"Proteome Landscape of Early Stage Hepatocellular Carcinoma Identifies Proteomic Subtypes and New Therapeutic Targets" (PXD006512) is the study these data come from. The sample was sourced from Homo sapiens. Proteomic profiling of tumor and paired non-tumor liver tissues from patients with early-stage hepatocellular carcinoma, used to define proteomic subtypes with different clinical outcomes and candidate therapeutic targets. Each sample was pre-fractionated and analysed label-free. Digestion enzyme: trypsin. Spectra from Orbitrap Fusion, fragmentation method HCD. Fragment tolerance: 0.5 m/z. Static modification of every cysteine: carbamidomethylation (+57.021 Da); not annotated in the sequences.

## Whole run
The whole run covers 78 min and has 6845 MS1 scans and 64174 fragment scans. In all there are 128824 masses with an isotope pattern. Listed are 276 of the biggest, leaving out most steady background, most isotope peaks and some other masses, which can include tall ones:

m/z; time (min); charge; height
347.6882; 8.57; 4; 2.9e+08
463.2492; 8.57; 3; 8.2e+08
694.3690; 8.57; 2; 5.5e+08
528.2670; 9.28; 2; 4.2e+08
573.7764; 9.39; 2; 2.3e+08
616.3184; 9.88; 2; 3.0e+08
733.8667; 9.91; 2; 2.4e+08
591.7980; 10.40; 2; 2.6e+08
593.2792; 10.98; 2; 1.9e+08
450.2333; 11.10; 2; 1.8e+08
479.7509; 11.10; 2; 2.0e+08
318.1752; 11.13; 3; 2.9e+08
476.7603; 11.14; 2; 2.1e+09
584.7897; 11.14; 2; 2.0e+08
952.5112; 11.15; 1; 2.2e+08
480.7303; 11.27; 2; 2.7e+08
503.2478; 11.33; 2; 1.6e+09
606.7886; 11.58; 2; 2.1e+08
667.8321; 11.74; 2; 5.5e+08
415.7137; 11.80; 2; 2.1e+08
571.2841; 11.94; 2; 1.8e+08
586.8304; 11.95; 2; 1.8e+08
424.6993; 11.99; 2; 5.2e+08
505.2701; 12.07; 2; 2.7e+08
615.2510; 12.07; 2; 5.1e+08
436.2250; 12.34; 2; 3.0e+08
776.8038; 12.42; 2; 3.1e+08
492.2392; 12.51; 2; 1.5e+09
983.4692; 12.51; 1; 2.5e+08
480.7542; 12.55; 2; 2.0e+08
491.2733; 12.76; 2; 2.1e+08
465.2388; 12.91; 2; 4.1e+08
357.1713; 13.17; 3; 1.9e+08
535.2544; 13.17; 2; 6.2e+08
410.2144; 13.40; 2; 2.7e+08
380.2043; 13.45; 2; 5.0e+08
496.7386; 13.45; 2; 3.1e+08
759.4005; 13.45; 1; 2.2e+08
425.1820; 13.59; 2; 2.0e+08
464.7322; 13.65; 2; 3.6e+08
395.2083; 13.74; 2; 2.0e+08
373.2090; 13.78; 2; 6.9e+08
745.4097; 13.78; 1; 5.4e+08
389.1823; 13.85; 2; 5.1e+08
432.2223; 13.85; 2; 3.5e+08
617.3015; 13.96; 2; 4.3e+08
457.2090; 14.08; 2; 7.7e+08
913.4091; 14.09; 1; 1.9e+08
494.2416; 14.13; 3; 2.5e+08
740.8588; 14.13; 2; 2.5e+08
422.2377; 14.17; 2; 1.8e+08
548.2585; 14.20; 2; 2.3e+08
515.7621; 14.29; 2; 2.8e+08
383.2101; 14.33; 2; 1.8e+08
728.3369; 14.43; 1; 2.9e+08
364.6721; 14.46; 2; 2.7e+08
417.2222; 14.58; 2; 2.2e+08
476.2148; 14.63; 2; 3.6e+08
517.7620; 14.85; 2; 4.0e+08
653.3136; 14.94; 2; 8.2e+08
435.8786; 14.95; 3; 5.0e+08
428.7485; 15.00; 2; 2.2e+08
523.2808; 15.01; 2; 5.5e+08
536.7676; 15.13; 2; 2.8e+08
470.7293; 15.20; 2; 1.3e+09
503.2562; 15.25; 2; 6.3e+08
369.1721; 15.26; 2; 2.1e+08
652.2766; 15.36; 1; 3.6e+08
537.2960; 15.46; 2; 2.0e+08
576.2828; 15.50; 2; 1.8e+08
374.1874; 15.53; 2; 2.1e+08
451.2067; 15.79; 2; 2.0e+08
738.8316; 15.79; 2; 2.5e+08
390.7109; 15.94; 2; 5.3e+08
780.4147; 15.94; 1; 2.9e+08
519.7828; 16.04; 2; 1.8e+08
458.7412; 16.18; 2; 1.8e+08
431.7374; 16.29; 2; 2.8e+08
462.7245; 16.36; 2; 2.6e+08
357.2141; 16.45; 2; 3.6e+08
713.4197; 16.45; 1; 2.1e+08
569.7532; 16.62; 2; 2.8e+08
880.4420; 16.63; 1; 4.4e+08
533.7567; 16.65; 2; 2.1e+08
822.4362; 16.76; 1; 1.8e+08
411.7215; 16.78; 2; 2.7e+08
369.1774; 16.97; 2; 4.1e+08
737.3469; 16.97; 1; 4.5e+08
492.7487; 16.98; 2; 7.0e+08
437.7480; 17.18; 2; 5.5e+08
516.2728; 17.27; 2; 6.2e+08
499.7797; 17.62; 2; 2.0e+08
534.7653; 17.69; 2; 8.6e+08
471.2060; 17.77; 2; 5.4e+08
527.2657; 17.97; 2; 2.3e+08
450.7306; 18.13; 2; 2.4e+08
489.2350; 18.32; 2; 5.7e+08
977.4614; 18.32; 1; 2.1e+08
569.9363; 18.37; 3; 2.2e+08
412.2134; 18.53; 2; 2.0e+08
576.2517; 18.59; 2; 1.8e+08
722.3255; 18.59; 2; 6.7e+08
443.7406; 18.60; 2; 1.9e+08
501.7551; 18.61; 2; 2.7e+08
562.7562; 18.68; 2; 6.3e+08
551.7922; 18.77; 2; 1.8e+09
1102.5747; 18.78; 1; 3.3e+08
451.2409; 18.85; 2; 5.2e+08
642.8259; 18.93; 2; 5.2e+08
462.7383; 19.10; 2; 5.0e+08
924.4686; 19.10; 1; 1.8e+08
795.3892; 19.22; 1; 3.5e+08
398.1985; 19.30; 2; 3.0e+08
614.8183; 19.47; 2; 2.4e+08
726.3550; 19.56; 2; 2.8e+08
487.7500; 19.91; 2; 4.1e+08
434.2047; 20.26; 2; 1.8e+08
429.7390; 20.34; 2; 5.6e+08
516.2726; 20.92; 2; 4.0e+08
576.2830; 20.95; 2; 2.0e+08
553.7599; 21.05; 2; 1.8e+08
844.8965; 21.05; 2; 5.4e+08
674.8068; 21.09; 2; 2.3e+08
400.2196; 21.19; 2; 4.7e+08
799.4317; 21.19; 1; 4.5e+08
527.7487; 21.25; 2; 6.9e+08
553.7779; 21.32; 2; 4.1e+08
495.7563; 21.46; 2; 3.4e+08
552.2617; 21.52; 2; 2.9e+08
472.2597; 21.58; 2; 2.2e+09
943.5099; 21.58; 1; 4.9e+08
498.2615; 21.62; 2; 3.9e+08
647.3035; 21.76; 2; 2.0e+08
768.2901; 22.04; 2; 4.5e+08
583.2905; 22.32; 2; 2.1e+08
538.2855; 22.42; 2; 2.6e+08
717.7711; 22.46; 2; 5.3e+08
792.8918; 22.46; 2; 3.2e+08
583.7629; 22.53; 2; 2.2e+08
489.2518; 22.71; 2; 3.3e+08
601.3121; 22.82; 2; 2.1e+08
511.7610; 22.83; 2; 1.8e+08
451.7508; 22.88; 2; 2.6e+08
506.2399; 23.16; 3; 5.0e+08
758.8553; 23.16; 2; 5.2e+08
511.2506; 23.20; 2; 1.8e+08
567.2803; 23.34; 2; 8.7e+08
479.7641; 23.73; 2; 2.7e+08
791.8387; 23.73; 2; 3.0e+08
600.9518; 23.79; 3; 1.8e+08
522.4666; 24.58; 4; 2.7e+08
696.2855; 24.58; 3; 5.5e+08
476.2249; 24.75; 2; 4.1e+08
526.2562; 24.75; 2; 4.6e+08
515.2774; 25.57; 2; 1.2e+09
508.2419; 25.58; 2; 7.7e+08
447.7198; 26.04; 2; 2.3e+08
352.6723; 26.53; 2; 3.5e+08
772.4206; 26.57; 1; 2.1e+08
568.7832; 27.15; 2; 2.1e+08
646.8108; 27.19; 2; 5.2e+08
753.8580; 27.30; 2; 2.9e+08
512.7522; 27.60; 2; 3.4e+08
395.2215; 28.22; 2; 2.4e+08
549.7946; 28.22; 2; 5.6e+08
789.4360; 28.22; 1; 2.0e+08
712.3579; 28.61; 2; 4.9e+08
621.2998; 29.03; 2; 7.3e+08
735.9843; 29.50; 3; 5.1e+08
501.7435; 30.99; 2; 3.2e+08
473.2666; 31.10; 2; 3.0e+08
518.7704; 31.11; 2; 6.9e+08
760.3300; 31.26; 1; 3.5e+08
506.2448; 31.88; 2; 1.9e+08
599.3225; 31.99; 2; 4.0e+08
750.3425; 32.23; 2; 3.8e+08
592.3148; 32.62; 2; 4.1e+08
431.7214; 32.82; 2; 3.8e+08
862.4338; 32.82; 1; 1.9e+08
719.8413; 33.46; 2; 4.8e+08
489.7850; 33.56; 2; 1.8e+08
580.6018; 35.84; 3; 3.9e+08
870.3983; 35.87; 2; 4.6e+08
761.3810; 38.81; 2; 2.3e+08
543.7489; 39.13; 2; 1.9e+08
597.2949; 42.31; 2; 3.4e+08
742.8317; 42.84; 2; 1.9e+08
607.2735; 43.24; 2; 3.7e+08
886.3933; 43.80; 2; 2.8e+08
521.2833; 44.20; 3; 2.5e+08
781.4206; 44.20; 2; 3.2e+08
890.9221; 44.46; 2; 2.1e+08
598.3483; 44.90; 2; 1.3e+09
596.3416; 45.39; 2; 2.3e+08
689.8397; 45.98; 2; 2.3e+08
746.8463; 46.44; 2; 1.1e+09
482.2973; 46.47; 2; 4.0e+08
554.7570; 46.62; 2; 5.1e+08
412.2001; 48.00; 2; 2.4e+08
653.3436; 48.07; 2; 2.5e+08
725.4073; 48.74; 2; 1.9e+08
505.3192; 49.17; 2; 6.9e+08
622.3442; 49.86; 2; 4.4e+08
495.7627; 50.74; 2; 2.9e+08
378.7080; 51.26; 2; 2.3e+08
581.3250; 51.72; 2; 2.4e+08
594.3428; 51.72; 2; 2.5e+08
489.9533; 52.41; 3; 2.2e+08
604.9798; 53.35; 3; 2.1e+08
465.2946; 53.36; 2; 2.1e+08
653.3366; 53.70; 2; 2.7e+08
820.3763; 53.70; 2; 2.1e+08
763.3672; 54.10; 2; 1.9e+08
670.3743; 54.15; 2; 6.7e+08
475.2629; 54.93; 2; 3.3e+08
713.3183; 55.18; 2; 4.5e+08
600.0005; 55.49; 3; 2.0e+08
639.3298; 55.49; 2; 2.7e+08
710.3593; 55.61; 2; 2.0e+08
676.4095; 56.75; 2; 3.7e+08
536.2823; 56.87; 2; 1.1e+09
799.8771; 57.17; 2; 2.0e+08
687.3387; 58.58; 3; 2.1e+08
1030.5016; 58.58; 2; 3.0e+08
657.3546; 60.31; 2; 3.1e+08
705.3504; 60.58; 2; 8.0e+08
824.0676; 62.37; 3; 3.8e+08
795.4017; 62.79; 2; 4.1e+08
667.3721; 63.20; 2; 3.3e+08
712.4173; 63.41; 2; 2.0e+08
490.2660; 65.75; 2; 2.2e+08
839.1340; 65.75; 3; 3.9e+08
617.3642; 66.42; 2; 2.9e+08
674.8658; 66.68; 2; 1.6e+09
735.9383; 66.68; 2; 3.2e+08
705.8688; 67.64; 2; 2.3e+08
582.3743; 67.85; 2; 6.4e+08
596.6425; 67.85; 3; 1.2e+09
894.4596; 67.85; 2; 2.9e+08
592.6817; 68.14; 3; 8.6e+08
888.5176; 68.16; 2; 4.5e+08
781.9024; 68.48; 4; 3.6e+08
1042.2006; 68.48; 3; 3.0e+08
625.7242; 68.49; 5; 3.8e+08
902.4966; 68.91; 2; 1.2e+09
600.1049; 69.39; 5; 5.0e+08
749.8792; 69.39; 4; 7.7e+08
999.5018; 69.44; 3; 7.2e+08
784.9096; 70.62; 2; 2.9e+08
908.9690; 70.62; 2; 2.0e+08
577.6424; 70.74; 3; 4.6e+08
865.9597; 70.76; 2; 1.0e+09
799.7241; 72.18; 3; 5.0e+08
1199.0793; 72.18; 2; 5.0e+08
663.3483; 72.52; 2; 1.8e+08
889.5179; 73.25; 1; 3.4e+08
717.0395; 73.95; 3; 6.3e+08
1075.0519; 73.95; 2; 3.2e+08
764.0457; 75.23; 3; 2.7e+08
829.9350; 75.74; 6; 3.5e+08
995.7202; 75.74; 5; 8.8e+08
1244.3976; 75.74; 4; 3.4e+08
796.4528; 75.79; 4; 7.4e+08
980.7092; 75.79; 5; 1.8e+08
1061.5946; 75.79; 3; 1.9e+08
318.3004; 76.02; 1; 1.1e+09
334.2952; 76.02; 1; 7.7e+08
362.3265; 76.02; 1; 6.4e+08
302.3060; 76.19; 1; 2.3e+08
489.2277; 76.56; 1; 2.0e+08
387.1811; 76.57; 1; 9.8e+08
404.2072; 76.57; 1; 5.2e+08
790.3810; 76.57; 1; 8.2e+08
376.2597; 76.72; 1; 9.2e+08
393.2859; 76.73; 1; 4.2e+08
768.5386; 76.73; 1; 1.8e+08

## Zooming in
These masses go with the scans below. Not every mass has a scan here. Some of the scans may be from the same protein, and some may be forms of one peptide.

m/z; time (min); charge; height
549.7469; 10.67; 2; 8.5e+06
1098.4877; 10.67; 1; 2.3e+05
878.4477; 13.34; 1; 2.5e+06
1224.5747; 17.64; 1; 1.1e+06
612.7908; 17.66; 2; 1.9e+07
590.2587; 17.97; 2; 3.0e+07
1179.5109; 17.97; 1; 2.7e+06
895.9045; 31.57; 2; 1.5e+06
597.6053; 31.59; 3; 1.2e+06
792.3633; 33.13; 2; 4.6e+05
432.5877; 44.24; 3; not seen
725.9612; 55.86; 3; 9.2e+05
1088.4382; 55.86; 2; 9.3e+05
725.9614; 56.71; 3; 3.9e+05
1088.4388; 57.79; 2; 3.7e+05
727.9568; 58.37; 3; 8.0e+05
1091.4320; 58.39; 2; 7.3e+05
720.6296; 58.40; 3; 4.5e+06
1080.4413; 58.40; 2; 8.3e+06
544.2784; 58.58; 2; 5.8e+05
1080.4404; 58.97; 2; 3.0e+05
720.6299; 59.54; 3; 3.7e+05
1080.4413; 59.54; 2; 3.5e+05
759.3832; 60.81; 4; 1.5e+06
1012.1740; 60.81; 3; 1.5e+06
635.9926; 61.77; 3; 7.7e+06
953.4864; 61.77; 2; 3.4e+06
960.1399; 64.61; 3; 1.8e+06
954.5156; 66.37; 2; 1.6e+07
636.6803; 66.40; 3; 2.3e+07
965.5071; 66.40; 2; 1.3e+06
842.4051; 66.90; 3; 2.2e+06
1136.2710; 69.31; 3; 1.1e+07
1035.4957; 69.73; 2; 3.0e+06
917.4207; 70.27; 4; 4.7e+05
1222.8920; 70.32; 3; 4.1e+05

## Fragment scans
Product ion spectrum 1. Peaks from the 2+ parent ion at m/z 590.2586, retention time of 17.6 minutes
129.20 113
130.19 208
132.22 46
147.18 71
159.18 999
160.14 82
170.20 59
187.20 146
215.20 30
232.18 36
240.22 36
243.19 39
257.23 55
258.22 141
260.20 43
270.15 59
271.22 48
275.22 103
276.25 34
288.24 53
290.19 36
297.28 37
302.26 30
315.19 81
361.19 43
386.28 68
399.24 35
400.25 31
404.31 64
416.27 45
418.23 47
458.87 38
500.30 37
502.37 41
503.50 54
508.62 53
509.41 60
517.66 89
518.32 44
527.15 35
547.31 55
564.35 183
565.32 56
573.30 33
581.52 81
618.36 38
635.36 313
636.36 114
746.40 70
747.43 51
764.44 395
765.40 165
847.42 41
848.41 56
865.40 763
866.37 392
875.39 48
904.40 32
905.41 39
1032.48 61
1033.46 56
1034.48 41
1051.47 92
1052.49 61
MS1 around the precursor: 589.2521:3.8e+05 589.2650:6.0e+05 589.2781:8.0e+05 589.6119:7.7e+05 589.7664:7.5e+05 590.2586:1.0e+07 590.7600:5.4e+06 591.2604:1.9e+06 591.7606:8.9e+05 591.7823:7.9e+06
Explained peaks:
129.20 b2 or y1-H2O
130.19 y1-NH3
147.18 y1
159.18 Imm-W
257.23 y2-H2O
258.22 y2-NH3
275.22 y2
297.28 b3-H2O
315.19 b3
386.28 y3-H2O
404.31 y3
416.27 b4
547.31 y4-NH3
564.35 y4
565.32 y4 isotope
581.52 p-H2O++
618.36 y5-NH3
635.36 y5
636.36 y5 isotope
746.40 y6-H2O
764.44 y6
765.40 y6 isotope
847.42 y7-H2O
848.41 y7-NH3
865.40 y7
866.37 y7 isotope
905.41 b8
1051.47 y8
1052.49 y8 isotope
Best candidate: GAWTEACEQK
P(correct): 99%
Could also be: none found
Source protein: Cytosolic 10-formyltetrahydrofolate dehydrogenase (ALDH1L1, O75891)

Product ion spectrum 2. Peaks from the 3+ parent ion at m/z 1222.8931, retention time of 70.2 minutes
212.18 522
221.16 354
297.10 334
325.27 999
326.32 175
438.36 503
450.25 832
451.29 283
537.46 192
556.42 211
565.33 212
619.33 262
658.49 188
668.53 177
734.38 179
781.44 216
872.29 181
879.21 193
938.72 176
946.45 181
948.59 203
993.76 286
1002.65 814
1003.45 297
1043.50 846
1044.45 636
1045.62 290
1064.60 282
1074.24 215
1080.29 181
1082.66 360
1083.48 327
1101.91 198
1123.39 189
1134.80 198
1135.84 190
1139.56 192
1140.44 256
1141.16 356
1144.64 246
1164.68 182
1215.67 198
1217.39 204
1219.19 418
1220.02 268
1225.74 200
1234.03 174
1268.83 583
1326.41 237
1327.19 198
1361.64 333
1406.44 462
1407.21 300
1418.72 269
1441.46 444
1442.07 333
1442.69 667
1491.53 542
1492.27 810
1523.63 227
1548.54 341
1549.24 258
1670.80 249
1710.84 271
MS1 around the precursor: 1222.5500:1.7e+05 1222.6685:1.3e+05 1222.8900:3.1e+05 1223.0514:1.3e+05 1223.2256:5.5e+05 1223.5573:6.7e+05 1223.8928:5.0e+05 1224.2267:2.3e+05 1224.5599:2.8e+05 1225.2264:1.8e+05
Explained peaks:
221.16 a2
450.25 y4
451.29 y4 isotope
556.42 b5-NH3
565.33 y5
658.49 a6
781.44 y7
872.29 y16++
1002.65 y18++
1064.60 y10
1082.66 y19++
1140.44 y30+++
1144.64 b20-H2O++
1219.19 y21++
1268.83 y22++
1326.41 y23++
1361.64 y12
1406.44 y24++
1418.72 y13
1441.46 y25++
1491.53 y26++
Best candidate: TFPNLLVACDVCLCPYTSHGHCGLLSEN(+0.98)GAFR
P(correct): 90%
Could also be: none found
Source protein: Delta-aminolevulinic acid dehydratase (ALAD, P13716)

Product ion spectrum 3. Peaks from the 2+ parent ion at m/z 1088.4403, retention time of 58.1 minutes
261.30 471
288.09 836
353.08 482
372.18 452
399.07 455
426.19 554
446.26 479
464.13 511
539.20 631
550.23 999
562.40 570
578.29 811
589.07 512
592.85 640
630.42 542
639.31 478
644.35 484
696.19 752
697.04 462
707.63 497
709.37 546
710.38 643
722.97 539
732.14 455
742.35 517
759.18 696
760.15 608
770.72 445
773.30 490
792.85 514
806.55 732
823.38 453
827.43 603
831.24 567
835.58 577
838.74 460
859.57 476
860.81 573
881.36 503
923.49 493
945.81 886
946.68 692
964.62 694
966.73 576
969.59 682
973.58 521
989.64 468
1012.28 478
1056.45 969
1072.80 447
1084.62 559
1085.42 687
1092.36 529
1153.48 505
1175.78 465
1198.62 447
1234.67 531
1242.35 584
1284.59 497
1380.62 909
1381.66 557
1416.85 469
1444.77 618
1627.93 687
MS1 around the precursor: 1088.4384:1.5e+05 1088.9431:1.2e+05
Explained peaks:
261.30 y2
288.09 b3
578.29 y5
722.97 y12++
806.55 y7
969.59 y8
1084.62 y9
1284.59 y11
1444.77 y12
Best candidate: GDDEEGECSIDYVEM(+15.99)AVNK
P(correct): 99%
Could also be: none found
Source protein: Cytosolic 10-formyltetrahydrofolate dehydrogenase (ALDH1L1, O75891)

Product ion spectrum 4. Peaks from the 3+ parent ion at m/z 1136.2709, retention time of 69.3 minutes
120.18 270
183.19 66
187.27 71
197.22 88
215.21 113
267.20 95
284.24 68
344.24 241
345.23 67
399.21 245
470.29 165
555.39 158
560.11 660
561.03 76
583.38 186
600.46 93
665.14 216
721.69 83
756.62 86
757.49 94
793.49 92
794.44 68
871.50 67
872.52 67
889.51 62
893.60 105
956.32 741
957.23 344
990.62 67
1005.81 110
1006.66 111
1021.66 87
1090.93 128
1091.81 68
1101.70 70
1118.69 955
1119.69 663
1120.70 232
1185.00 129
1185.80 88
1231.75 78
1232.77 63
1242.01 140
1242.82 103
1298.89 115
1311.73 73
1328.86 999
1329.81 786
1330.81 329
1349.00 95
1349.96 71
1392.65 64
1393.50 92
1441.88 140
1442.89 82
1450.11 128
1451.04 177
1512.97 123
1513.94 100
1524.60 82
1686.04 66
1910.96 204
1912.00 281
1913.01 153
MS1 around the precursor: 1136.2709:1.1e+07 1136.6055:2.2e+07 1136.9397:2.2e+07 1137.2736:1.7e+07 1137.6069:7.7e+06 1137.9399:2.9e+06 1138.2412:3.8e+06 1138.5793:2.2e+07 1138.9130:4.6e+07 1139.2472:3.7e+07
Explained peaks: none
Best candidate: unidentified

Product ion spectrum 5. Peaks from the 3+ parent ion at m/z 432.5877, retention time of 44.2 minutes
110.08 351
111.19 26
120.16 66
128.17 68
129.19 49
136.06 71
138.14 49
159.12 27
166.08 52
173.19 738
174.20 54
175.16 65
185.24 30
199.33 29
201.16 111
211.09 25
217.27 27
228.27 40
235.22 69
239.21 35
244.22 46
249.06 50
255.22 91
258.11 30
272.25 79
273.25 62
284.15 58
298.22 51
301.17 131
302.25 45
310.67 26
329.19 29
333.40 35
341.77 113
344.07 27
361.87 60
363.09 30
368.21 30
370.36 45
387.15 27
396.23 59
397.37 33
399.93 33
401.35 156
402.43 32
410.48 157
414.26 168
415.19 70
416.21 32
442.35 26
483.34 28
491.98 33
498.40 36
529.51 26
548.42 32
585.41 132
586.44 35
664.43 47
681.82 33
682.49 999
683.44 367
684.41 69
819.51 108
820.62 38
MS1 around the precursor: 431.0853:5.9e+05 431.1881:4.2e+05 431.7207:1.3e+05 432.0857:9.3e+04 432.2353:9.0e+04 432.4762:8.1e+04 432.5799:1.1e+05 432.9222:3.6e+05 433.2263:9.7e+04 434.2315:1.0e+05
Explained peaks:
110.08 Imm-H
136.06 Imm-Y
173.19 a2
175.16 y1
201.16 b2
255.22 y2-NH3
272.25 y2
341.77 y6++
401.35 y7-H2O++
410.48 y7++
498.40 y4
548.42 y9++
585.41 y5
586.44 y5 isotope
682.49 y6
683.44 y6 isotope
819.51 y7
820.62 y7 isotope
Best candidate: SIIYHPSLLPR
P(correct): 85%
Could also be: SIIYHPSILPR (15%)
Leucine and isoleucine cannot be told apart here.
Source protein: Cytosolic 10-formyltetrahydrofolate dehydrogenase (ALDH1L1, O75891) (or a close relative)

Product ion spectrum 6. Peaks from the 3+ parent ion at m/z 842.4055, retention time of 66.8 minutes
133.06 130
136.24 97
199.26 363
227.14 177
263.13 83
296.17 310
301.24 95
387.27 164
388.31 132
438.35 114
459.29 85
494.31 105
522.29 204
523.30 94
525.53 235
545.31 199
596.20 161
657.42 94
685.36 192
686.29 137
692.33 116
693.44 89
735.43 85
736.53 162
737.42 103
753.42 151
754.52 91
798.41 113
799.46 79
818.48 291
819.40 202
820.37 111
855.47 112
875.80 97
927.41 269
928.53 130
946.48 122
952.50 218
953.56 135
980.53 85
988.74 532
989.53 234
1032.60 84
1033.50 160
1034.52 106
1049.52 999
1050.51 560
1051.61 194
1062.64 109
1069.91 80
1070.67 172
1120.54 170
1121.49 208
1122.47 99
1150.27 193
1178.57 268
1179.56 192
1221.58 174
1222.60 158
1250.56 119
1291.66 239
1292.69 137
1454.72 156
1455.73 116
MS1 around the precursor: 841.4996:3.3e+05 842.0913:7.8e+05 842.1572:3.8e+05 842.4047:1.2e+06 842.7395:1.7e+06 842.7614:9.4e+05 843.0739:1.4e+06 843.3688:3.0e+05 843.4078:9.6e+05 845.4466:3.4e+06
Explained peaks:
199.26 a2
227.14 b2
387.27 b3
522.29 a4
545.31 y4
692.33 y5
855.47 y6
875.80 y14++
952.50 y7
953.56 y7 isotope
988.74 y16++
1049.52 y8
1050.51 y8 isotope
1069.91 y17++
1150.27 y18++
1178.57 y9
1179.56 y9 isotope
1291.66 y10
1292.69 y10 isotope
1454.72 y11
1455.73 y11 isotope
Best candidate: IICYPETGHYIEPPYFPLCR
P(correct): 99%
Could also be: none found
Source protein: Acyl-coenzyme A thioesterase 2, mitochondrial (ACOT2, P49753) (or a close relative)

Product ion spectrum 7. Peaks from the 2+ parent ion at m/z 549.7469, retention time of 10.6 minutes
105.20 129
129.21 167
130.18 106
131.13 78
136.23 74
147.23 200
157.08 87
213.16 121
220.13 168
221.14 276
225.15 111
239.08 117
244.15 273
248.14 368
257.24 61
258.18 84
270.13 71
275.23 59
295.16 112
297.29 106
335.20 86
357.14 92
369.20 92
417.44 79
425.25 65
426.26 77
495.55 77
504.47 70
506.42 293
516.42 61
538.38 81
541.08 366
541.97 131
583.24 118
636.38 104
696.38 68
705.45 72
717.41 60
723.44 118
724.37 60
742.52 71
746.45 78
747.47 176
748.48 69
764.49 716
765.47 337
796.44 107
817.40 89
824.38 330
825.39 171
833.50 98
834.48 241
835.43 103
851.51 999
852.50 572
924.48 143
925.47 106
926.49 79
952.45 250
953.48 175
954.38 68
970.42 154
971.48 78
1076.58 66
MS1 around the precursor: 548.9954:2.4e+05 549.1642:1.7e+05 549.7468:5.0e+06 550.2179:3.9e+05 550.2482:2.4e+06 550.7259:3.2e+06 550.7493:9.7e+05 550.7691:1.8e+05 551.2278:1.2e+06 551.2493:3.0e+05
Explained peaks:
129.21 y1-H2O
147.23 y1
220.13 a2
248.14 b2
257.24 y2-H2O
258.18 y2-NH3
275.23 y2
335.20 b3
417.44 y7-H2O++
426.26 y7++
506.42 y8++
516.42 y4
541.08 p-H2O++
583.24 b5
696.38 b6
746.45 y6-H2O
747.47 y6-NH3
748.48 y6-NH3 isotope
764.49 y6
765.47 y6 isotope
796.44 a7
824.38 b7
825.39 b7 isotope
833.50 y7-H2O
834.48 y7-NH3
835.43 y7-NH3 isotope
851.51 y7
852.50 y7 isotope
924.48 a8
952.45 b8
953.48 b8 isotope
Best candidate: SCSPELQQK + a sodium ion in place of a proton (+21.982 Da) (site open)
P(correct): 90%
Could also be: none found
Source protein: Carbonyl reductase [NADPH] 1 (CBR1, P16152)

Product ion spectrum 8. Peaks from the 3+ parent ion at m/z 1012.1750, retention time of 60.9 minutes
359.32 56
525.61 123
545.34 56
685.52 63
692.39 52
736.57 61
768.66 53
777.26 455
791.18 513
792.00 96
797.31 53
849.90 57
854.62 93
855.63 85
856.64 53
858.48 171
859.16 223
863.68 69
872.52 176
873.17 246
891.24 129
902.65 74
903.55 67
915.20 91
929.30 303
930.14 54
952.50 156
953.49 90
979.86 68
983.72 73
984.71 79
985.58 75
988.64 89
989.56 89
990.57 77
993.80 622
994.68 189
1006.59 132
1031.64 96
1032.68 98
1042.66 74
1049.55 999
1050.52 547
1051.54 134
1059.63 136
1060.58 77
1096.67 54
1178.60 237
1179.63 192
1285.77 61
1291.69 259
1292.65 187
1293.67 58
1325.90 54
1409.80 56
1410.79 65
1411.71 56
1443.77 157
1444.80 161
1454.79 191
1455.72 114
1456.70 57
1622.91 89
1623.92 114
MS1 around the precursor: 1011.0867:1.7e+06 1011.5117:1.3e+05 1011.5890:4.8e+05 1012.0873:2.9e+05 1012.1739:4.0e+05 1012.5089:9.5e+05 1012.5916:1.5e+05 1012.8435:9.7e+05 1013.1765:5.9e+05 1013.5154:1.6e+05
Compared with scan 6, this peptide measures about 509.31 Da heavier. Shared peaks include scan 6's y4, y5, y7, y8, y9, y10, y11 and y16++. Moved by the same mass: that scan's b2 to 736.57 (b6 here).
Explained peaks:
545.34 y4
692.39 y5
736.57 b6
791.18 b13++
872.52 b14++
929.30 b15++
952.50 y7
953.49 y7 isotope
984.71 b16-H2O++
988.64 y16++
993.80 b16++
1006.59 p-H2O+++
1031.64 a8 or y8-H2O
1049.55 y8
1050.52 y8 isotope
1059.63 b8
1060.58 b8 isotope
1178.60 y9
1179.63 y9 isotope
1285.77 b10
1291.69 y10
1292.65 y10 isotope
1443.77 b12
1444.80 b12 isotope
1454.79 y11
1455.72 y11 isotope
Best candidate: RKPQIICYPETGHYIEPPYFPLCR
P(correct): 99%
Could also be: none found
Source protein: Acyl-coenzyme A thioesterase 2, mitochondrial (ACOT2, P49753) (or a close relative)

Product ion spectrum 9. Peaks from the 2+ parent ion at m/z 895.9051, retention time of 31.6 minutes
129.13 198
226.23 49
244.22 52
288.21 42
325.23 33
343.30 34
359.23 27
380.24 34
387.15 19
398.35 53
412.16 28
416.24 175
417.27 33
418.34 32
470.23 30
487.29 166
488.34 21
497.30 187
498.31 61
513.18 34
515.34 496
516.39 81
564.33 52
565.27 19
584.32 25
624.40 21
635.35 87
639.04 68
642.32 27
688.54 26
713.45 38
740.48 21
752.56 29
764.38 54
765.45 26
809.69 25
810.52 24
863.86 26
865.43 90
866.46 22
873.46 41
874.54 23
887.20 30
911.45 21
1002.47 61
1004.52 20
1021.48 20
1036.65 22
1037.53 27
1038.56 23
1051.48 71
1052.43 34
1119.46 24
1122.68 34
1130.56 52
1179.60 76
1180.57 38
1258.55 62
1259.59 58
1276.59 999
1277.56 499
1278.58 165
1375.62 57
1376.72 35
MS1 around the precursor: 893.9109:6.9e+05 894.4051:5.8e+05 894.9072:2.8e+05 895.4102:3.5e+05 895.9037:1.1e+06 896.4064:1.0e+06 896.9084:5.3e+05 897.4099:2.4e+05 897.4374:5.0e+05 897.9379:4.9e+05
Relative to scan 1, the neutral mass is about 611.29 Da heavier. Shared peaks include scan 1's y4, y5, y6, y7 and y8.
Explained peaks:
129.13 y1-H2O
288.21 b3
387.15 y3-NH3
398.35 b4-H2O
416.24 b4
417.27 b4 isotope
487.29 a5
497.30 b5-H2O
515.34 b5
516.39 b5 isotope
564.33 y4
565.27 y4 isotope
584.32 a6
635.35 y5
688.54 y12++
740.48 b8
752.56 y13++
764.38 y6
765.45 y6 isotope
865.43 y7
866.46 y7 isotope
1051.48 y8
1052.43 y8 isotope
1122.68 y9
1179.60 y10
1180.57 y10 isotope
1258.55 y11-H2O
1276.59 y11
1277.56 y11 isotope
1375.62 y12
1376.72 y12 isotope
Best candidate: GN(+0.98)DKVPGAWTEACEQK
P(correct): 95%
Could also be: none found
Source protein: Cytosolic 10-formyltetrahydrofolate dehydrogenase (ALDH1L1, O75891)

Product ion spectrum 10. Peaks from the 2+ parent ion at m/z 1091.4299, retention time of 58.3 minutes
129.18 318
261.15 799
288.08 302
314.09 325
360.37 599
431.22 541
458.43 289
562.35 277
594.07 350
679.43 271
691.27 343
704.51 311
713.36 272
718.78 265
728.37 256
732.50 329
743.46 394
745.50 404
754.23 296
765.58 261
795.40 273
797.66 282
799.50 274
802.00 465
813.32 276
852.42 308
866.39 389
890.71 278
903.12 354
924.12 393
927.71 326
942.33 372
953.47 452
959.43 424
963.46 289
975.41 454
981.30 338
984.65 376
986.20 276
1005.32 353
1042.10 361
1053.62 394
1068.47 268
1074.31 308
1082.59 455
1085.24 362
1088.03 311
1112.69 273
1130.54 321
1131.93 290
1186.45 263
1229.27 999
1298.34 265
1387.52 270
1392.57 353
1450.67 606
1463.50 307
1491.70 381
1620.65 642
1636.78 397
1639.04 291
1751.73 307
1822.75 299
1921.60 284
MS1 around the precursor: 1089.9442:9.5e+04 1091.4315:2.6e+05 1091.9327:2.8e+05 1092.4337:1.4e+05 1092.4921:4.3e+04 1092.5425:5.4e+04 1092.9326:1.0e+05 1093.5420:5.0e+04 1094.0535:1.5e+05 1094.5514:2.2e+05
Compared with scan 3, the neutral mass is about 5.98 Da heavier. The peaks in common include scan 3's b3 and y2. Shifted by that mass: scan 3's y12 to 1450.67.
Explained peaks:
129.18 y1-H2O
261.15 y2
288.08 b3
360.37 y3
431.22 y4
562.35 y5
691.27 y6
732.50 b7
953.47 y8
1005.32 y17++
1082.59 p-H2O++
1229.27 b11
1392.57 b12
1450.67 y12
1491.70 b13
1620.65 b14
1636.78 y14
1751.73 b15
1822.75 b16
1921.60 b17
Best candidate: GDDEEGECSIDYVEMAVNK + a sodium ion in place of a proton (+21.982 Da) (site open)
P(correct): 90%
Could also be: none found
Source protein: Cytosolic 10-formyltetrahydrofolate dehydrogenase (ALDH1L1, O75891)

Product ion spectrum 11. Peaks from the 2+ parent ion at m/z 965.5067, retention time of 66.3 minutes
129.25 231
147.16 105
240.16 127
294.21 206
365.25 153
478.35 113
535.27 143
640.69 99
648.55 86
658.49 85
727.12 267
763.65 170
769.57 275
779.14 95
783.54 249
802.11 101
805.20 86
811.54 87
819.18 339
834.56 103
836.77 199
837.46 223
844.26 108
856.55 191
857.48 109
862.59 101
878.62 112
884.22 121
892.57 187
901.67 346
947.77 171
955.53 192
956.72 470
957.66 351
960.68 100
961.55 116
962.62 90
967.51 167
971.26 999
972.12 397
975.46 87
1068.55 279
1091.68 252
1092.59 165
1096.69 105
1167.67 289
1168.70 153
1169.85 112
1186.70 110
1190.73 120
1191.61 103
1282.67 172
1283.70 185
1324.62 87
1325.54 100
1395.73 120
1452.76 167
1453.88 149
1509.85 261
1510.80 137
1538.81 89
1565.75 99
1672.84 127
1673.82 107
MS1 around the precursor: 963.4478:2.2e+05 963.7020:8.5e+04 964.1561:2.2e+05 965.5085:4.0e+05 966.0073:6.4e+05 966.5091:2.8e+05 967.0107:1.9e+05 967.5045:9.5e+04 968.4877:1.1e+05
Explained peaks: none
Best candidate: unidentified

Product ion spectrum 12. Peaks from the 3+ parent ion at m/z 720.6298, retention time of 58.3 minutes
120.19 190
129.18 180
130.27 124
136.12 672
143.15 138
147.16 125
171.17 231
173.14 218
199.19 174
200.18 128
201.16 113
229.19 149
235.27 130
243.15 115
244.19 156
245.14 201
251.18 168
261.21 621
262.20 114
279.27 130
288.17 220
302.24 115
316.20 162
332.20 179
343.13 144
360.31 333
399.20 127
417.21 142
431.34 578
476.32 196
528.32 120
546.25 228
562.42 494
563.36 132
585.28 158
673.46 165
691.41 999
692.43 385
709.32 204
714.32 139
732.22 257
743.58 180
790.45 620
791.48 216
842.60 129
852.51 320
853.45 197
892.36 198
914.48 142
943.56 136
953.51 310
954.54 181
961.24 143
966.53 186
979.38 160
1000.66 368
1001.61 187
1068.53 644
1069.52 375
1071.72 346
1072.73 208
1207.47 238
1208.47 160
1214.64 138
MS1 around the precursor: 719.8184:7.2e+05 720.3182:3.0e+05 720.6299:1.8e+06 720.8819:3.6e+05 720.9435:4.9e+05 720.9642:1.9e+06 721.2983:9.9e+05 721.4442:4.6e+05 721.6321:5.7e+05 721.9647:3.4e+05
Compared with scan 3, the neutral mass is about 16.00 Da lighter. The peaks in common include scan 3's b3 and y2. Moved by the same mass: scan 3's y5 to 562.42, y7 to 790.45, y8 to 953.51, y9 to 1068.53.
Explained peaks:
129.18 y1-H2O
136.12 Imm-Y
147.16 y1
173.14 b2
244.19 y2-NH3
261.21 y2
288.17 b3
360.31 y3
399.20 b4-H2O
417.21 b4
431.34 y4
546.25 b5
562.42 y5
563.36 y5 isotope
585.28 b6-H2O
691.41 y6
692.43 y6 isotope
714.32 b7-H2O
732.22 b7
790.45 y7
791.48 y7 isotope
892.36 b8
953.51 y8
954.54 y8 isotope
979.38 b9
1068.53 y9
1069.52 y9 isotope
1207.47 b11
1208.47 b11 isotope
Best candidate: GDDEEGECSIDYVEMAVNK
P(correct): 99%
Could also be: none found
Source protein: Cytosolic 10-formyltetrahydrofolate dehydrogenase (ALDH1L1, O75891)

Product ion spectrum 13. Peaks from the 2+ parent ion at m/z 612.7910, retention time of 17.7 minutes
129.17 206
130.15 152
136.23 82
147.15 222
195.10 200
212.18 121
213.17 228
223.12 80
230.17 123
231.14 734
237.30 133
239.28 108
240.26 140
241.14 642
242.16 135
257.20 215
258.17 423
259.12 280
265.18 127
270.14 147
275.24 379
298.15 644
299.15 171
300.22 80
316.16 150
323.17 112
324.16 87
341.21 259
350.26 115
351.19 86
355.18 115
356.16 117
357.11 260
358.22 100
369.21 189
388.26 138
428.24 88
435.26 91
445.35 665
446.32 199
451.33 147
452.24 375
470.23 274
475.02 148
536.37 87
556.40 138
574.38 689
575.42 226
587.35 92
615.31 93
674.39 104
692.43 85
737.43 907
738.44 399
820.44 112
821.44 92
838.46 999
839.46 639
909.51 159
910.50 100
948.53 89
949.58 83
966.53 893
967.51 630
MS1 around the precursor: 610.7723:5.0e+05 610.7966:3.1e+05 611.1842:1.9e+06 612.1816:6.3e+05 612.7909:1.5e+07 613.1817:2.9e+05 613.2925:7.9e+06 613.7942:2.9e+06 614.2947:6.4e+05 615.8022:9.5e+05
Explained peaks:
129.17 y1-H2O
136.23 Imm-Y
147.15 y1
231.14 a2
241.14 b2-H2O
257.20 y2-H2O
258.17 y2-NH3
259.12 b2
275.24 y2
298.15 b3-H2O
316.16 b3
369.21 b4-H2O
388.26 y3
428.24 y4-NH3
445.35 y4
446.32 y4 isotope
470.23 b5-H2O
574.38 y5
575.42 y5 isotope
737.43 y6
738.44 y6 isotope
820.44 y7-H2O
838.46 y7
839.46 y7 isotope
909.51 y8
910.50 y8 isotope
948.53 y9-H2O
966.53 y9
967.51 y9 isotope
Best candidate: EEGATYEGIQK
P(correct): 99%
Could also be: none found
Source protein: Cytosolic 10-formyltetrahydrofolate dehydrogenase (ALDH1L1, O75891) (or a close relative)

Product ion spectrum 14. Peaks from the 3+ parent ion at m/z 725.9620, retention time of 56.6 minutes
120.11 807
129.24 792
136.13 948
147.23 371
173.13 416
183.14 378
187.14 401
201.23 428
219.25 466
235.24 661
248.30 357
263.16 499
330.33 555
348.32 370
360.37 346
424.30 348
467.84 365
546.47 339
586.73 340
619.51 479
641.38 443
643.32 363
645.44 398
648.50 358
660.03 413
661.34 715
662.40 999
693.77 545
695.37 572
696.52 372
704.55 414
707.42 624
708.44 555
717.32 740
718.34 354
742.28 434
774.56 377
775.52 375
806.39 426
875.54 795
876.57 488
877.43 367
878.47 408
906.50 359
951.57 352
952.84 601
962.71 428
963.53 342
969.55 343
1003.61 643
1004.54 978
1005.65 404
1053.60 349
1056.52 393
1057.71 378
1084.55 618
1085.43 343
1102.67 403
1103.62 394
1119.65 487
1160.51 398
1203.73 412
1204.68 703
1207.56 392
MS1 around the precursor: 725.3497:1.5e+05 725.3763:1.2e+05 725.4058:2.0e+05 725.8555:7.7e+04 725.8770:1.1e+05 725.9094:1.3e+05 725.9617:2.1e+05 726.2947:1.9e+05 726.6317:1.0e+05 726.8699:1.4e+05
Same neutral mass as scan 3, in a different charge state, but 2 min earlier. Shared peaks include that scan's y7, y8 and y9.
Explained peaks:
136.13 Imm-Y
147.23 y1
173.13 b2
360.37 y3
707.42 y6
806.39 y7
969.55 y8
1084.55 y9
1085.43 y9 isotope
Best candidate: GDDEEGECSIDYVEM(+15.99)AVNK
P(correct): 90%
Could also be: none found
Source protein: Cytosolic 10-formyltetrahydrofolate dehydrogenase (ALDH1L1, O75891)

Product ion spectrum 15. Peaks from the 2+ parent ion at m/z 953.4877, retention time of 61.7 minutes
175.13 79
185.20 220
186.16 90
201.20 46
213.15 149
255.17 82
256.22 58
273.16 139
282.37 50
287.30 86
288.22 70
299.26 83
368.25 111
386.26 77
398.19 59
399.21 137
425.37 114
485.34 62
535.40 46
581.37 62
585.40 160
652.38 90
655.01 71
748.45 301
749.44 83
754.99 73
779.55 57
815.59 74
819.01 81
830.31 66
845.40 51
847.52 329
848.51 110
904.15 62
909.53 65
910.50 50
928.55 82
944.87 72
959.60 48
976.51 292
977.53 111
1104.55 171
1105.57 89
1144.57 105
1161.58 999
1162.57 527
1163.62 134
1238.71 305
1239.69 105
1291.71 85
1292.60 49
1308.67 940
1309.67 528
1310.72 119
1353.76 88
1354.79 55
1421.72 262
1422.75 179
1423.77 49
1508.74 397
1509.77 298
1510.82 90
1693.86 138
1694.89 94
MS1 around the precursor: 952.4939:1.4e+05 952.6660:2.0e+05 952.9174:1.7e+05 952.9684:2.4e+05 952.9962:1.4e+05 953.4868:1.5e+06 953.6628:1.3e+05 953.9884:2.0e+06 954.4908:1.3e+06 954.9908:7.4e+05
Explained peaks:
175.13 y1
185.20 a2
213.15 b2
288.22 y2
398.19 b4
425.37 y3
485.34 b5
585.40 y4
655.01 y10++
748.45 y5
749.44 y5 isotope
754.99 y12++
819.01 y13++
830.31 y6-NH3
847.52 y6
848.51 y6 isotope
904.15 y15++
959.60 y7-NH3
976.51 y7
977.53 y7 isotope
1104.55 y8
1105.57 y8 isotope
1144.57 y9-NH3
1161.58 y9
1162.57 y9 isotope
1291.71 y10-NH3
1292.60 y10-NH3 isotope
1308.67 y10
1309.67 y10 isotope
1421.72 y11
1422.75 y11 isotope
1508.74 y12
1509.77 y12 isotope
1693.86 y14
1694.89 y14 isotope
Best candidate: VIGQSLFGQEVYCHLR
P(correct): 99%
Could also be: none found
Source protein: Cytosolic 10-formyltetrahydrofolate dehydrogenase (ALDH1L1, O75891)

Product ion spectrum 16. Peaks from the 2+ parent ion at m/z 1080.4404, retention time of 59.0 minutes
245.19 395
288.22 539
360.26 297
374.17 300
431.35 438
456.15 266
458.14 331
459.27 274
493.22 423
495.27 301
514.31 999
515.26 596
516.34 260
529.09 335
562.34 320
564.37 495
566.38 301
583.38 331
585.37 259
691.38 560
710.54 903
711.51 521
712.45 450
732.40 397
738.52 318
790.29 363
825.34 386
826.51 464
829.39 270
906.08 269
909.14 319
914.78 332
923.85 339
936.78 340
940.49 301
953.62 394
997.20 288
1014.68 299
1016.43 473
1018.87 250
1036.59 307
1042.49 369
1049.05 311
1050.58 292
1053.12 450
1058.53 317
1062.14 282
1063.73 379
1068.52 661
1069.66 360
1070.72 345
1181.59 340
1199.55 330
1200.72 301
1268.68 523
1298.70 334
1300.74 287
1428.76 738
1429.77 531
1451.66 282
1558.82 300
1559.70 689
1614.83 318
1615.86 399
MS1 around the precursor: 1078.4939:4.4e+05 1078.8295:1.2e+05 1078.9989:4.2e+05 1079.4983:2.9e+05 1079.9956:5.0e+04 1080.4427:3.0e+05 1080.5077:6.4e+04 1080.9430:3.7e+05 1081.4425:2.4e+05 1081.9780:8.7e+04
The same neutral mass as scan 12, at another charge. The peaks in common include that scan's b7, y3, y4, y5, y6, y7, y8 and y9.
Explained peaks:
288.22 b3
360.26 y3
431.35 y4
562.34 y5
585.37 b6-H2O
691.38 y6
732.40 b7
790.29 y7
953.62 y8
1050.58 y9-H2O
1068.52 y9
1069.66 y9 isotope
1181.59 y10
1268.68 y11
1428.76 y12
1429.77 y12 isotope
1451.66 b13-H2O
1614.83 y14
Best candidate: GDDEEGECSIDYVEMAVNK
P(correct): 99%
Could also be: none found
Source protein: Cytosolic 10-formyltetrahydrofolate dehydrogenase (ALDH1L1, O75891)

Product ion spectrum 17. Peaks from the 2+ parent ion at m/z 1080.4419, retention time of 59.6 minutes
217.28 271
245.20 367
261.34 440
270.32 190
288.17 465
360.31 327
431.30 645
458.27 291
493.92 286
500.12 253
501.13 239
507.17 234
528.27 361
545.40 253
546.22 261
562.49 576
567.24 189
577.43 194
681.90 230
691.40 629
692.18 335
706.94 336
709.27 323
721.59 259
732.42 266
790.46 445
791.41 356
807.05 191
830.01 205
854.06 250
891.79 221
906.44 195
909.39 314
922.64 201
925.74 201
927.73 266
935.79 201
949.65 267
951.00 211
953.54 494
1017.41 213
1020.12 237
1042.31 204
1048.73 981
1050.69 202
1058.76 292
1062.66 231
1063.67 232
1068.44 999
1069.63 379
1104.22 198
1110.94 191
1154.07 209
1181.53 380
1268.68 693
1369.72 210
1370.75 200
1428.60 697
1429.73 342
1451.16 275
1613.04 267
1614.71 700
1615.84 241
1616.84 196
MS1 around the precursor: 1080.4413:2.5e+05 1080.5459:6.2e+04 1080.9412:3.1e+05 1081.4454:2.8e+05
Same neutral mass as scan 12, in a different charge state. The peaks in common include scan 12's y2, y3, y4, y5, y6, y7, y8 and y9.
Explained peaks:
261.34 y2
288.17 b3
360.31 y3
431.30 y4
528.27 b5-H2O
545.40 y5-NH3
546.22 b5
562.49 y5
691.40 y6
732.42 b7
790.46 y7
953.54 y8
1068.44 y9
1069.63 y9 isotope
1181.53 y10
1268.68 y11
1428.60 y12
1429.73 y12 isotope
1614.71 y14
1615.84 y14 isotope
Best candidate: GDDEEGECSIDYVEMAVNK
P(correct): 99%
Could also be: none found
Source protein: Cytosolic 10-formyltetrahydrofolate dehydrogenase (ALDH1L1, O75891)

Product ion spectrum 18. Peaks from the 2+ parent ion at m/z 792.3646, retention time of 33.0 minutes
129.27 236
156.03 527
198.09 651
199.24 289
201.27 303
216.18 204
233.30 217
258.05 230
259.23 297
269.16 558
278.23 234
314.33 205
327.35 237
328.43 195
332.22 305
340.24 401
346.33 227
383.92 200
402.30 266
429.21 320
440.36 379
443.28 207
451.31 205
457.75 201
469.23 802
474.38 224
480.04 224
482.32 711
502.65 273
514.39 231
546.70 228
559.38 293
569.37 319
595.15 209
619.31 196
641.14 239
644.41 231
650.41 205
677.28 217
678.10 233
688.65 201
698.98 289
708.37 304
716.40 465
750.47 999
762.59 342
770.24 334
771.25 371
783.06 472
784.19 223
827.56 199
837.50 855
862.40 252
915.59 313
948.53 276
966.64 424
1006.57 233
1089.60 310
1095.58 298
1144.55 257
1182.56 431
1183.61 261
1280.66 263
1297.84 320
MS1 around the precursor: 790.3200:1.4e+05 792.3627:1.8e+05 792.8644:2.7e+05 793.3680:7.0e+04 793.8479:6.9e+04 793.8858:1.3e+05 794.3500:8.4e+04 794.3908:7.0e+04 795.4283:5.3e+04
Explained peaks:
156.03 y1
198.09 b3-H2O
216.18 b3
259.23 a4
269.16 y2
340.24 y3
402.30 b5
451.31 y4-H2O
469.23 y4
750.47 y7
783.06 p-H2O++
837.50 y8
948.53 y9-H2O
966.64 y9
1095.58 y10
1182.56 y11
1183.61 y11 isotope
Best candidate: GSAADSEESPAIEAIH
P(correct): 99%
Could also be: none found
Source protein: Delta-aminolevulinic acid dehydratase (ALAD, P13716)

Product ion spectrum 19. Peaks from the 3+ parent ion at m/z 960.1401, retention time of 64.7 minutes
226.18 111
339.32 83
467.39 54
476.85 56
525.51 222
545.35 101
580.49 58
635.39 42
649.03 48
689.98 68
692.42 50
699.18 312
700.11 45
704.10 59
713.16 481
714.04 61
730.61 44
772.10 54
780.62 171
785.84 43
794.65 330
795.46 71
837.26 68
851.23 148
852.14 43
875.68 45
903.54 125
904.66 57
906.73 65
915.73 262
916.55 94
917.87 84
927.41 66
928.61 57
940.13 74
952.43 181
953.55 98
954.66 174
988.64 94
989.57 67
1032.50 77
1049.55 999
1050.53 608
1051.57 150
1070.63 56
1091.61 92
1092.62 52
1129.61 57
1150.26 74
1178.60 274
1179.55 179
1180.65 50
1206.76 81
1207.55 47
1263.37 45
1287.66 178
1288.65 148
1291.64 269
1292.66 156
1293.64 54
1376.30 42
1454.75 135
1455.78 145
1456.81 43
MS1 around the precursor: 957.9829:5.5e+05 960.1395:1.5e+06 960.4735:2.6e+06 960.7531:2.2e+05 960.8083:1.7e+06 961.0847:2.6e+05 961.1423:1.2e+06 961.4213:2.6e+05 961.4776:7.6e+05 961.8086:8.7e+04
Compared with scan 8, this peptide measures about 156.10 Da lighter. Recurring here: that scan's y4, y5, y7, y8, y9, y10, y11 and y16++. Shifted by that mass, divided by the ion's charge: that scan's b6 to 580.49 (b5 here), b8 to 903.54 (b7 here), b10 to 1129.61 (b9 here), b12 to 1287.66 (b11 here), b13++ to 713.16 (b12++ here).
Explained peaks:
226.18 b2
467.39 b4
476.85 y7++
525.51 y8++ or y12-H2O+++
545.35 y4
580.49 b5
635.39 b11-H2O++
692.42 y5
713.16 b12++
794.65 b13++
851.23 b14++
875.68 y14++
903.54 b7
904.66 b7 isotope
915.73 b15++
940.13 y15++
952.43 y7
953.55 y7 isotope
988.64 y16++
1032.50 y8-NH3
1049.55 y8
1050.53 y8 isotope
1129.61 b9
1150.26 y18++
1178.60 y9
1179.55 y9 isotope
1206.76 y19++
1263.37 y20++
1287.66 b11
1288.65 b11 isotope
1291.64 y10
1292.66 y10 isotope
1454.75 y11
1455.78 y11 isotope
Best candidate: KPQIICYPETGHYIEPPYFPLCR
P(correct): 99%
Could also be: none found
Source protein: Acyl-coenzyme A thioesterase 2, mitochondrial (ACOT2, P49753) (or a close relative)

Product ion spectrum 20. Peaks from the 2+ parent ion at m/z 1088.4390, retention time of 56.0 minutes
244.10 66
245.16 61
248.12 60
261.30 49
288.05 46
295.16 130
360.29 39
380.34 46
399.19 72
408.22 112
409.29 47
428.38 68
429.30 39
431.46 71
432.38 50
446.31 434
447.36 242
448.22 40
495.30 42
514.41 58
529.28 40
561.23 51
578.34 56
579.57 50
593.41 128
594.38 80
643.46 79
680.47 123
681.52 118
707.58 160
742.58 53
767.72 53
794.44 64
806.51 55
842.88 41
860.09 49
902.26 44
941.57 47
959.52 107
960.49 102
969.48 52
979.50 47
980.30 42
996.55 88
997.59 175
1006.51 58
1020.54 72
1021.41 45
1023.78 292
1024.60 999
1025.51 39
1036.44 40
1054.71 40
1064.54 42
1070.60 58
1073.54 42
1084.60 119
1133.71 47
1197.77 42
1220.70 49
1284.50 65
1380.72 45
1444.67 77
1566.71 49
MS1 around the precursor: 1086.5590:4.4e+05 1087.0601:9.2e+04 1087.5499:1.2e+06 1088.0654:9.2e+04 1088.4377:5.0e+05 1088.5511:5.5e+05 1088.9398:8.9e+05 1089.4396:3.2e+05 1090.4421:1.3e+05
The same neutral mass as scan 14, in a different charge state. The peaks in common include that scan's y3, y6, y7, y8 and y9.
Explained peaks:
261.30 y2
288.05 b3
360.29 y3
399.19 b4-H2O
431.46 y4
578.34 y5
707.58 y6
806.51 y7
969.48 y8
979.50 b9
1064.54 a10
1084.60 y9
1197.77 y10
1444.67 y12
Best candidate: GDDEEGECSIDYVEM(+15.99)AVNK
P(correct): 90%
Could also be: none found
Source protein: Cytosolic 10-formyltetrahydrofolate dehydrogenase (ALDH1L1, O75891)

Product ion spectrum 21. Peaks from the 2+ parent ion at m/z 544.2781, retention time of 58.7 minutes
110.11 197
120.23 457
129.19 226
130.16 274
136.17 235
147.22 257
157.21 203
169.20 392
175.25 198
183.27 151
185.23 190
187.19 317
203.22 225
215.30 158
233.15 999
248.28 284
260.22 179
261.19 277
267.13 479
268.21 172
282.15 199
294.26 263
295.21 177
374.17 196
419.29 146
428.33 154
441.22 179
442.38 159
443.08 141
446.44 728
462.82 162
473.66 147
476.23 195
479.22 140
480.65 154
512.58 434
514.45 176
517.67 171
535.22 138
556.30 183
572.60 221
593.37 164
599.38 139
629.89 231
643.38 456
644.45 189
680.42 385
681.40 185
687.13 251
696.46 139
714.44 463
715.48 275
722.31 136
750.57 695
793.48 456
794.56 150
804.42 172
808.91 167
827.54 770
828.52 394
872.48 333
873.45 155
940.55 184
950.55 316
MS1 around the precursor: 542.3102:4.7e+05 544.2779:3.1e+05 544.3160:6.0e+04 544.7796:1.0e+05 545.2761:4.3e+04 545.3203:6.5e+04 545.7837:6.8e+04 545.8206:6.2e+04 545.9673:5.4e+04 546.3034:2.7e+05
Explained peaks:
120.23 Imm-F
129.19 y1-H2O
130.16 y1-NH3
147.22 y1
233.15 a2
261.19 b2
294.26 y2
374.17 b3
441.22 y3
535.22 p-H2O++
556.30 y4
643.38 y5
644.45 y5 isotope
714.44 y6
715.48 y6 isotope
827.54 y7
828.52 y7 isotope
940.55 y8
Best candidate: M(+15.99)ILASN(+0.98)FFK
P(correct): 95%
Could also be: none found
Source protein: Cytosolic 10-formyltetrahydrofolate dehydrogenase (ALDH1L1, O75891)

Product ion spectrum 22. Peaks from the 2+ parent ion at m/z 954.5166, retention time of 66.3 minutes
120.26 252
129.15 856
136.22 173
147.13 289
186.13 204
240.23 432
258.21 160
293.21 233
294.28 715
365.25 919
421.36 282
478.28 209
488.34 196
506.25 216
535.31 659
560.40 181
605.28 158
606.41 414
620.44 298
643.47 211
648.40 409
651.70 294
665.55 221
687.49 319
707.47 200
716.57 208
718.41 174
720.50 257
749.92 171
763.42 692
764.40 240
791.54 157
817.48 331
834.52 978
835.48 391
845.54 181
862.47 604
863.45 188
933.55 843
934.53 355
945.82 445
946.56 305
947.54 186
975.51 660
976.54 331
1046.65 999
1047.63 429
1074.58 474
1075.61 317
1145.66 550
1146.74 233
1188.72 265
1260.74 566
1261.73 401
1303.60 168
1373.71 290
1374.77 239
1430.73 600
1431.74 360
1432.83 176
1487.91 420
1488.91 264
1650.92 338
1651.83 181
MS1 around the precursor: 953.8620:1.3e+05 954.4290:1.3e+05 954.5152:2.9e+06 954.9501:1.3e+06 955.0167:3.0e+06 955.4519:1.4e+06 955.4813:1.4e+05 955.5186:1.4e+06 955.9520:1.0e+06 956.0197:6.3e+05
Explained peaks:
120.26 Imm-F
129.15 y1-H2O
136.22 Imm-Y
147.13 y1
240.23 b2-H2O
258.21 b2
294.28 y2
365.25 y3
421.36 b3
478.28 b4 or y4
488.34 b9++
535.31 b5 or y5
606.41 y6
620.44 a6
648.40 b6
687.49 y13++ or b13++
720.50 y7
763.42 b7
764.40 b7 isotope
834.52 y8
835.48 y8 isotope
845.54 b8-NH3
862.47 b8
863.45 b8 isotope
933.55 y9
934.53 y9 isotope
945.82 p-H2O++
975.51 b9
976.54 b9 isotope
1046.65 y10
1047.63 y10 isotope
1074.58 b10
1075.61 b10 isotope
1145.66 y11
1146.74 y11 isotope
1188.72 b11
1260.74 y12
1261.73 y12 isotope
1373.71 b13
1374.77 b13 isotope
1430.73 b14 or y14
1487.91 y15
1488.91 y15 isotope
1650.92 y16
1651.83 y16 isotope
Best candidate: KEYGGLDVLVNNAGIAFK
P(correct): 99%
Could also be: none found
Source protein: Carbonyl reductase [NADPH] 1 (CBR1, P16152)

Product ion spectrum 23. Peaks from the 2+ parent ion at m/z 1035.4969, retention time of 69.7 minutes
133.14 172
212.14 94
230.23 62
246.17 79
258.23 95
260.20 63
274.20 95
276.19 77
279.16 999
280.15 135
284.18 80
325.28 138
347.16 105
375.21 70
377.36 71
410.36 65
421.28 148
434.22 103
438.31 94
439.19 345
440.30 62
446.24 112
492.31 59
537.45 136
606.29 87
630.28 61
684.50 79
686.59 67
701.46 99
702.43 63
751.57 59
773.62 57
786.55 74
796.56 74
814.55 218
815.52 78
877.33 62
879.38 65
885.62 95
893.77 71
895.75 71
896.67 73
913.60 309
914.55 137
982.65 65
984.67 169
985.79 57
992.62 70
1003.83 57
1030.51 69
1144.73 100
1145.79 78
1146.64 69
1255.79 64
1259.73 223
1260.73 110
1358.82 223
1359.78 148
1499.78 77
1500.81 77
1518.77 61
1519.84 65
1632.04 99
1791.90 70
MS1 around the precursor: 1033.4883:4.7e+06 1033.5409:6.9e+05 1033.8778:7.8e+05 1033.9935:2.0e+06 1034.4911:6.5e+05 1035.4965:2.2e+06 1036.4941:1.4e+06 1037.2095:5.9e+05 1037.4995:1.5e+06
Explained peaks:
212.14 b2-H2O
230.23 b2
279.16 y2
377.36 b3
421.28 y3-H2O
439.19 y3
440.30 y3 isotope
446.24 a4
684.50 b6-NH3
701.46 b6
786.55 a7
796.56 b7-H2O
814.55 b7
815.52 b7 isotope
885.62 a8
895.75 b8-H2O
913.60 b8
914.55 b8 isotope
984.67 b9
985.79 b9 isotope
1144.73 b10
1145.79 b10 isotope
1259.73 b11
1260.73 b11 isotope
1358.82 b12
1359.78 b12 isotope
1500.81 b13-H2O
1518.77 b13
1519.84 b13 isotope
1632.04 b14
1791.90 b15
Best candidate: KTFPNLLVACDVCLCPY
P(correct): 99%
Could also be: none found
Source protein: Delta-aminolevulinic acid dehydratase (ALAD, P13716)

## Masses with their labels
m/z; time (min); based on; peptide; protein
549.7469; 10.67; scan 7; SCSPELQQK with a sodium ion in place of a proton (+21.982 Da) (unlocalised); CBR1
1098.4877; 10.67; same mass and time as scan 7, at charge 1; SCSPELQQK with a sodium ion in place of a proton (+21.982 Da) (unlocalised); CBR1
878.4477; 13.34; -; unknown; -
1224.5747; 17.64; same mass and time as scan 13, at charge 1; EEGATYEGIQK; ALDH1L1 (or a close relative)
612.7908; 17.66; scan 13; EEGATYEGIQK; ALDH1L1 (or a close relative)
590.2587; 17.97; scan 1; GAWTEACEQK; ALDH1L1
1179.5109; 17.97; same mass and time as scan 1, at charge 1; GAWTEACEQK; ALDH1L1
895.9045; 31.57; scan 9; GN(+0.98)DKVPGAWTEACEQK; ALDH1L1
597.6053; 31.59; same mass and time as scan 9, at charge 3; GN(+0.98)DKVPGAWTEACEQK; ALDH1L1
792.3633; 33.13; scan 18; GSAADSEESPAIEAIH; ALAD
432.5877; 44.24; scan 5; SIIYHPSLLPR; ALDH1L1 (or a close relative)
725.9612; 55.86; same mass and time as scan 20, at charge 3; GDDEEGECSIDYVEM(+15.99)AVNK; ALDH1L1
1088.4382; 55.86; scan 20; GDDEEGECSIDYVEM(+15.99)AVNK; ALDH1L1
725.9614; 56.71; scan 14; GDDEEGECSIDYVEM(+15.99)AVNK; ALDH1L1
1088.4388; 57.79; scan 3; GDDEEGECSIDYVEM(+15.99)AVNK; ALDH1L1
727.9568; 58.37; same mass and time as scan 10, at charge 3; GDDEEGECSIDYVEMAVNK plus a sodium ion in place of a proton (+21.982 Da), site not determined; ALDH1L1
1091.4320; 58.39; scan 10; GDDEEGECSIDYVEMAVNK plus a sodium ion in place of a proton (+21.982 Da), site not determined; ALDH1L1
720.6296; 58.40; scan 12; GDDEEGECSIDYVEMAVNK; ALDH1L1
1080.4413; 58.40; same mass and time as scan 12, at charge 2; GDDEEGECSIDYVEMAVNK; ALDH1L1
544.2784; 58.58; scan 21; M(+15.99)ILASN(+0.98)FFK; ALDH1L1
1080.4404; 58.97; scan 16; GDDEEGECSIDYVEMAVNK; ALDH1L1
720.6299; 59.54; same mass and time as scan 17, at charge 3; GDDEEGECSIDYVEMAVNK; ALDH1L1
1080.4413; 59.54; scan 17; GDDEEGECSIDYVEMAVNK; ALDH1L1
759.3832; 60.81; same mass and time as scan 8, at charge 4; RKPQIICYPETGHYIEPPYFPLCR; ACOT2 (or a close relative)
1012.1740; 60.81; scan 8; RKPQIICYPETGHYIEPPYFPLCR; ACOT2 (or a close relative)
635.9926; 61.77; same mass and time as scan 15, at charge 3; VIGQSLFGQEVYCHLR; ALDH1L1
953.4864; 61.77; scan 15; VIGQSLFGQEVYCHLR; ALDH1L1
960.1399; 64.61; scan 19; KPQIICYPETGHYIEPPYFPLCR; ACOT2 (or a close relative)
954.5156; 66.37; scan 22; KEYGGLDVLVNNAGIAFK; CBR1
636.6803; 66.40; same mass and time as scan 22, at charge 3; KEYGGLDVLVNNAGIAFK; CBR1
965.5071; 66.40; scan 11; unknown; -
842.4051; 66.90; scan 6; IICYPETGHYIEPPYFPLCR; ACOT2 (or a close relative)
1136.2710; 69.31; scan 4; unknown; -
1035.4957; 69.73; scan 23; KTFPNLLVACDVCLCPY; ALAD
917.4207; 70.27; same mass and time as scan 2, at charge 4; TFPNLLVACDVCLCPYTSHGHCGLLSEN(+0.98)GAFR; ALAD
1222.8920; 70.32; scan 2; TFPNLLVACDVCLCPYTSHGHCGLLSEN(+0.98)GAFR; ALAD

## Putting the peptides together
- Scans 1, 3, 5, 9, 10, 12, 13, 14, 15, 16, 17, 20 and 21: 7 peptides of Cytosolic 10-formyltetrahydrofolate dehydrogenase (ALDH1L1, O75891). These scans cover residues 5-20, 102-112, 195-205, 226-241, 299-307 and 397-415 of its 902 residues. 2 of the peptides could also come from a close relative.
- Scans 2, 18 and 23: 3 peptides of Delta-aminolevulinic acid dehydratase (ALAD, P13716). These scans cover residues 91-106 and 110-142 of its 330 residues.
- Scans 6, 8 and 19: 3 peptides of Acyl-coenzyme A thioesterase 2, mitochondrial (ACOT2, P49753). These scans cover residues 410-433 of its 483 residues. Each could also come from a close relative.
- Scans 7 and 22: 2 peptides of Carbonyl reductase [NADPH] 1 (CBR1, P16152). These scans cover residues 79-96 and 149-157 of its 277 residues.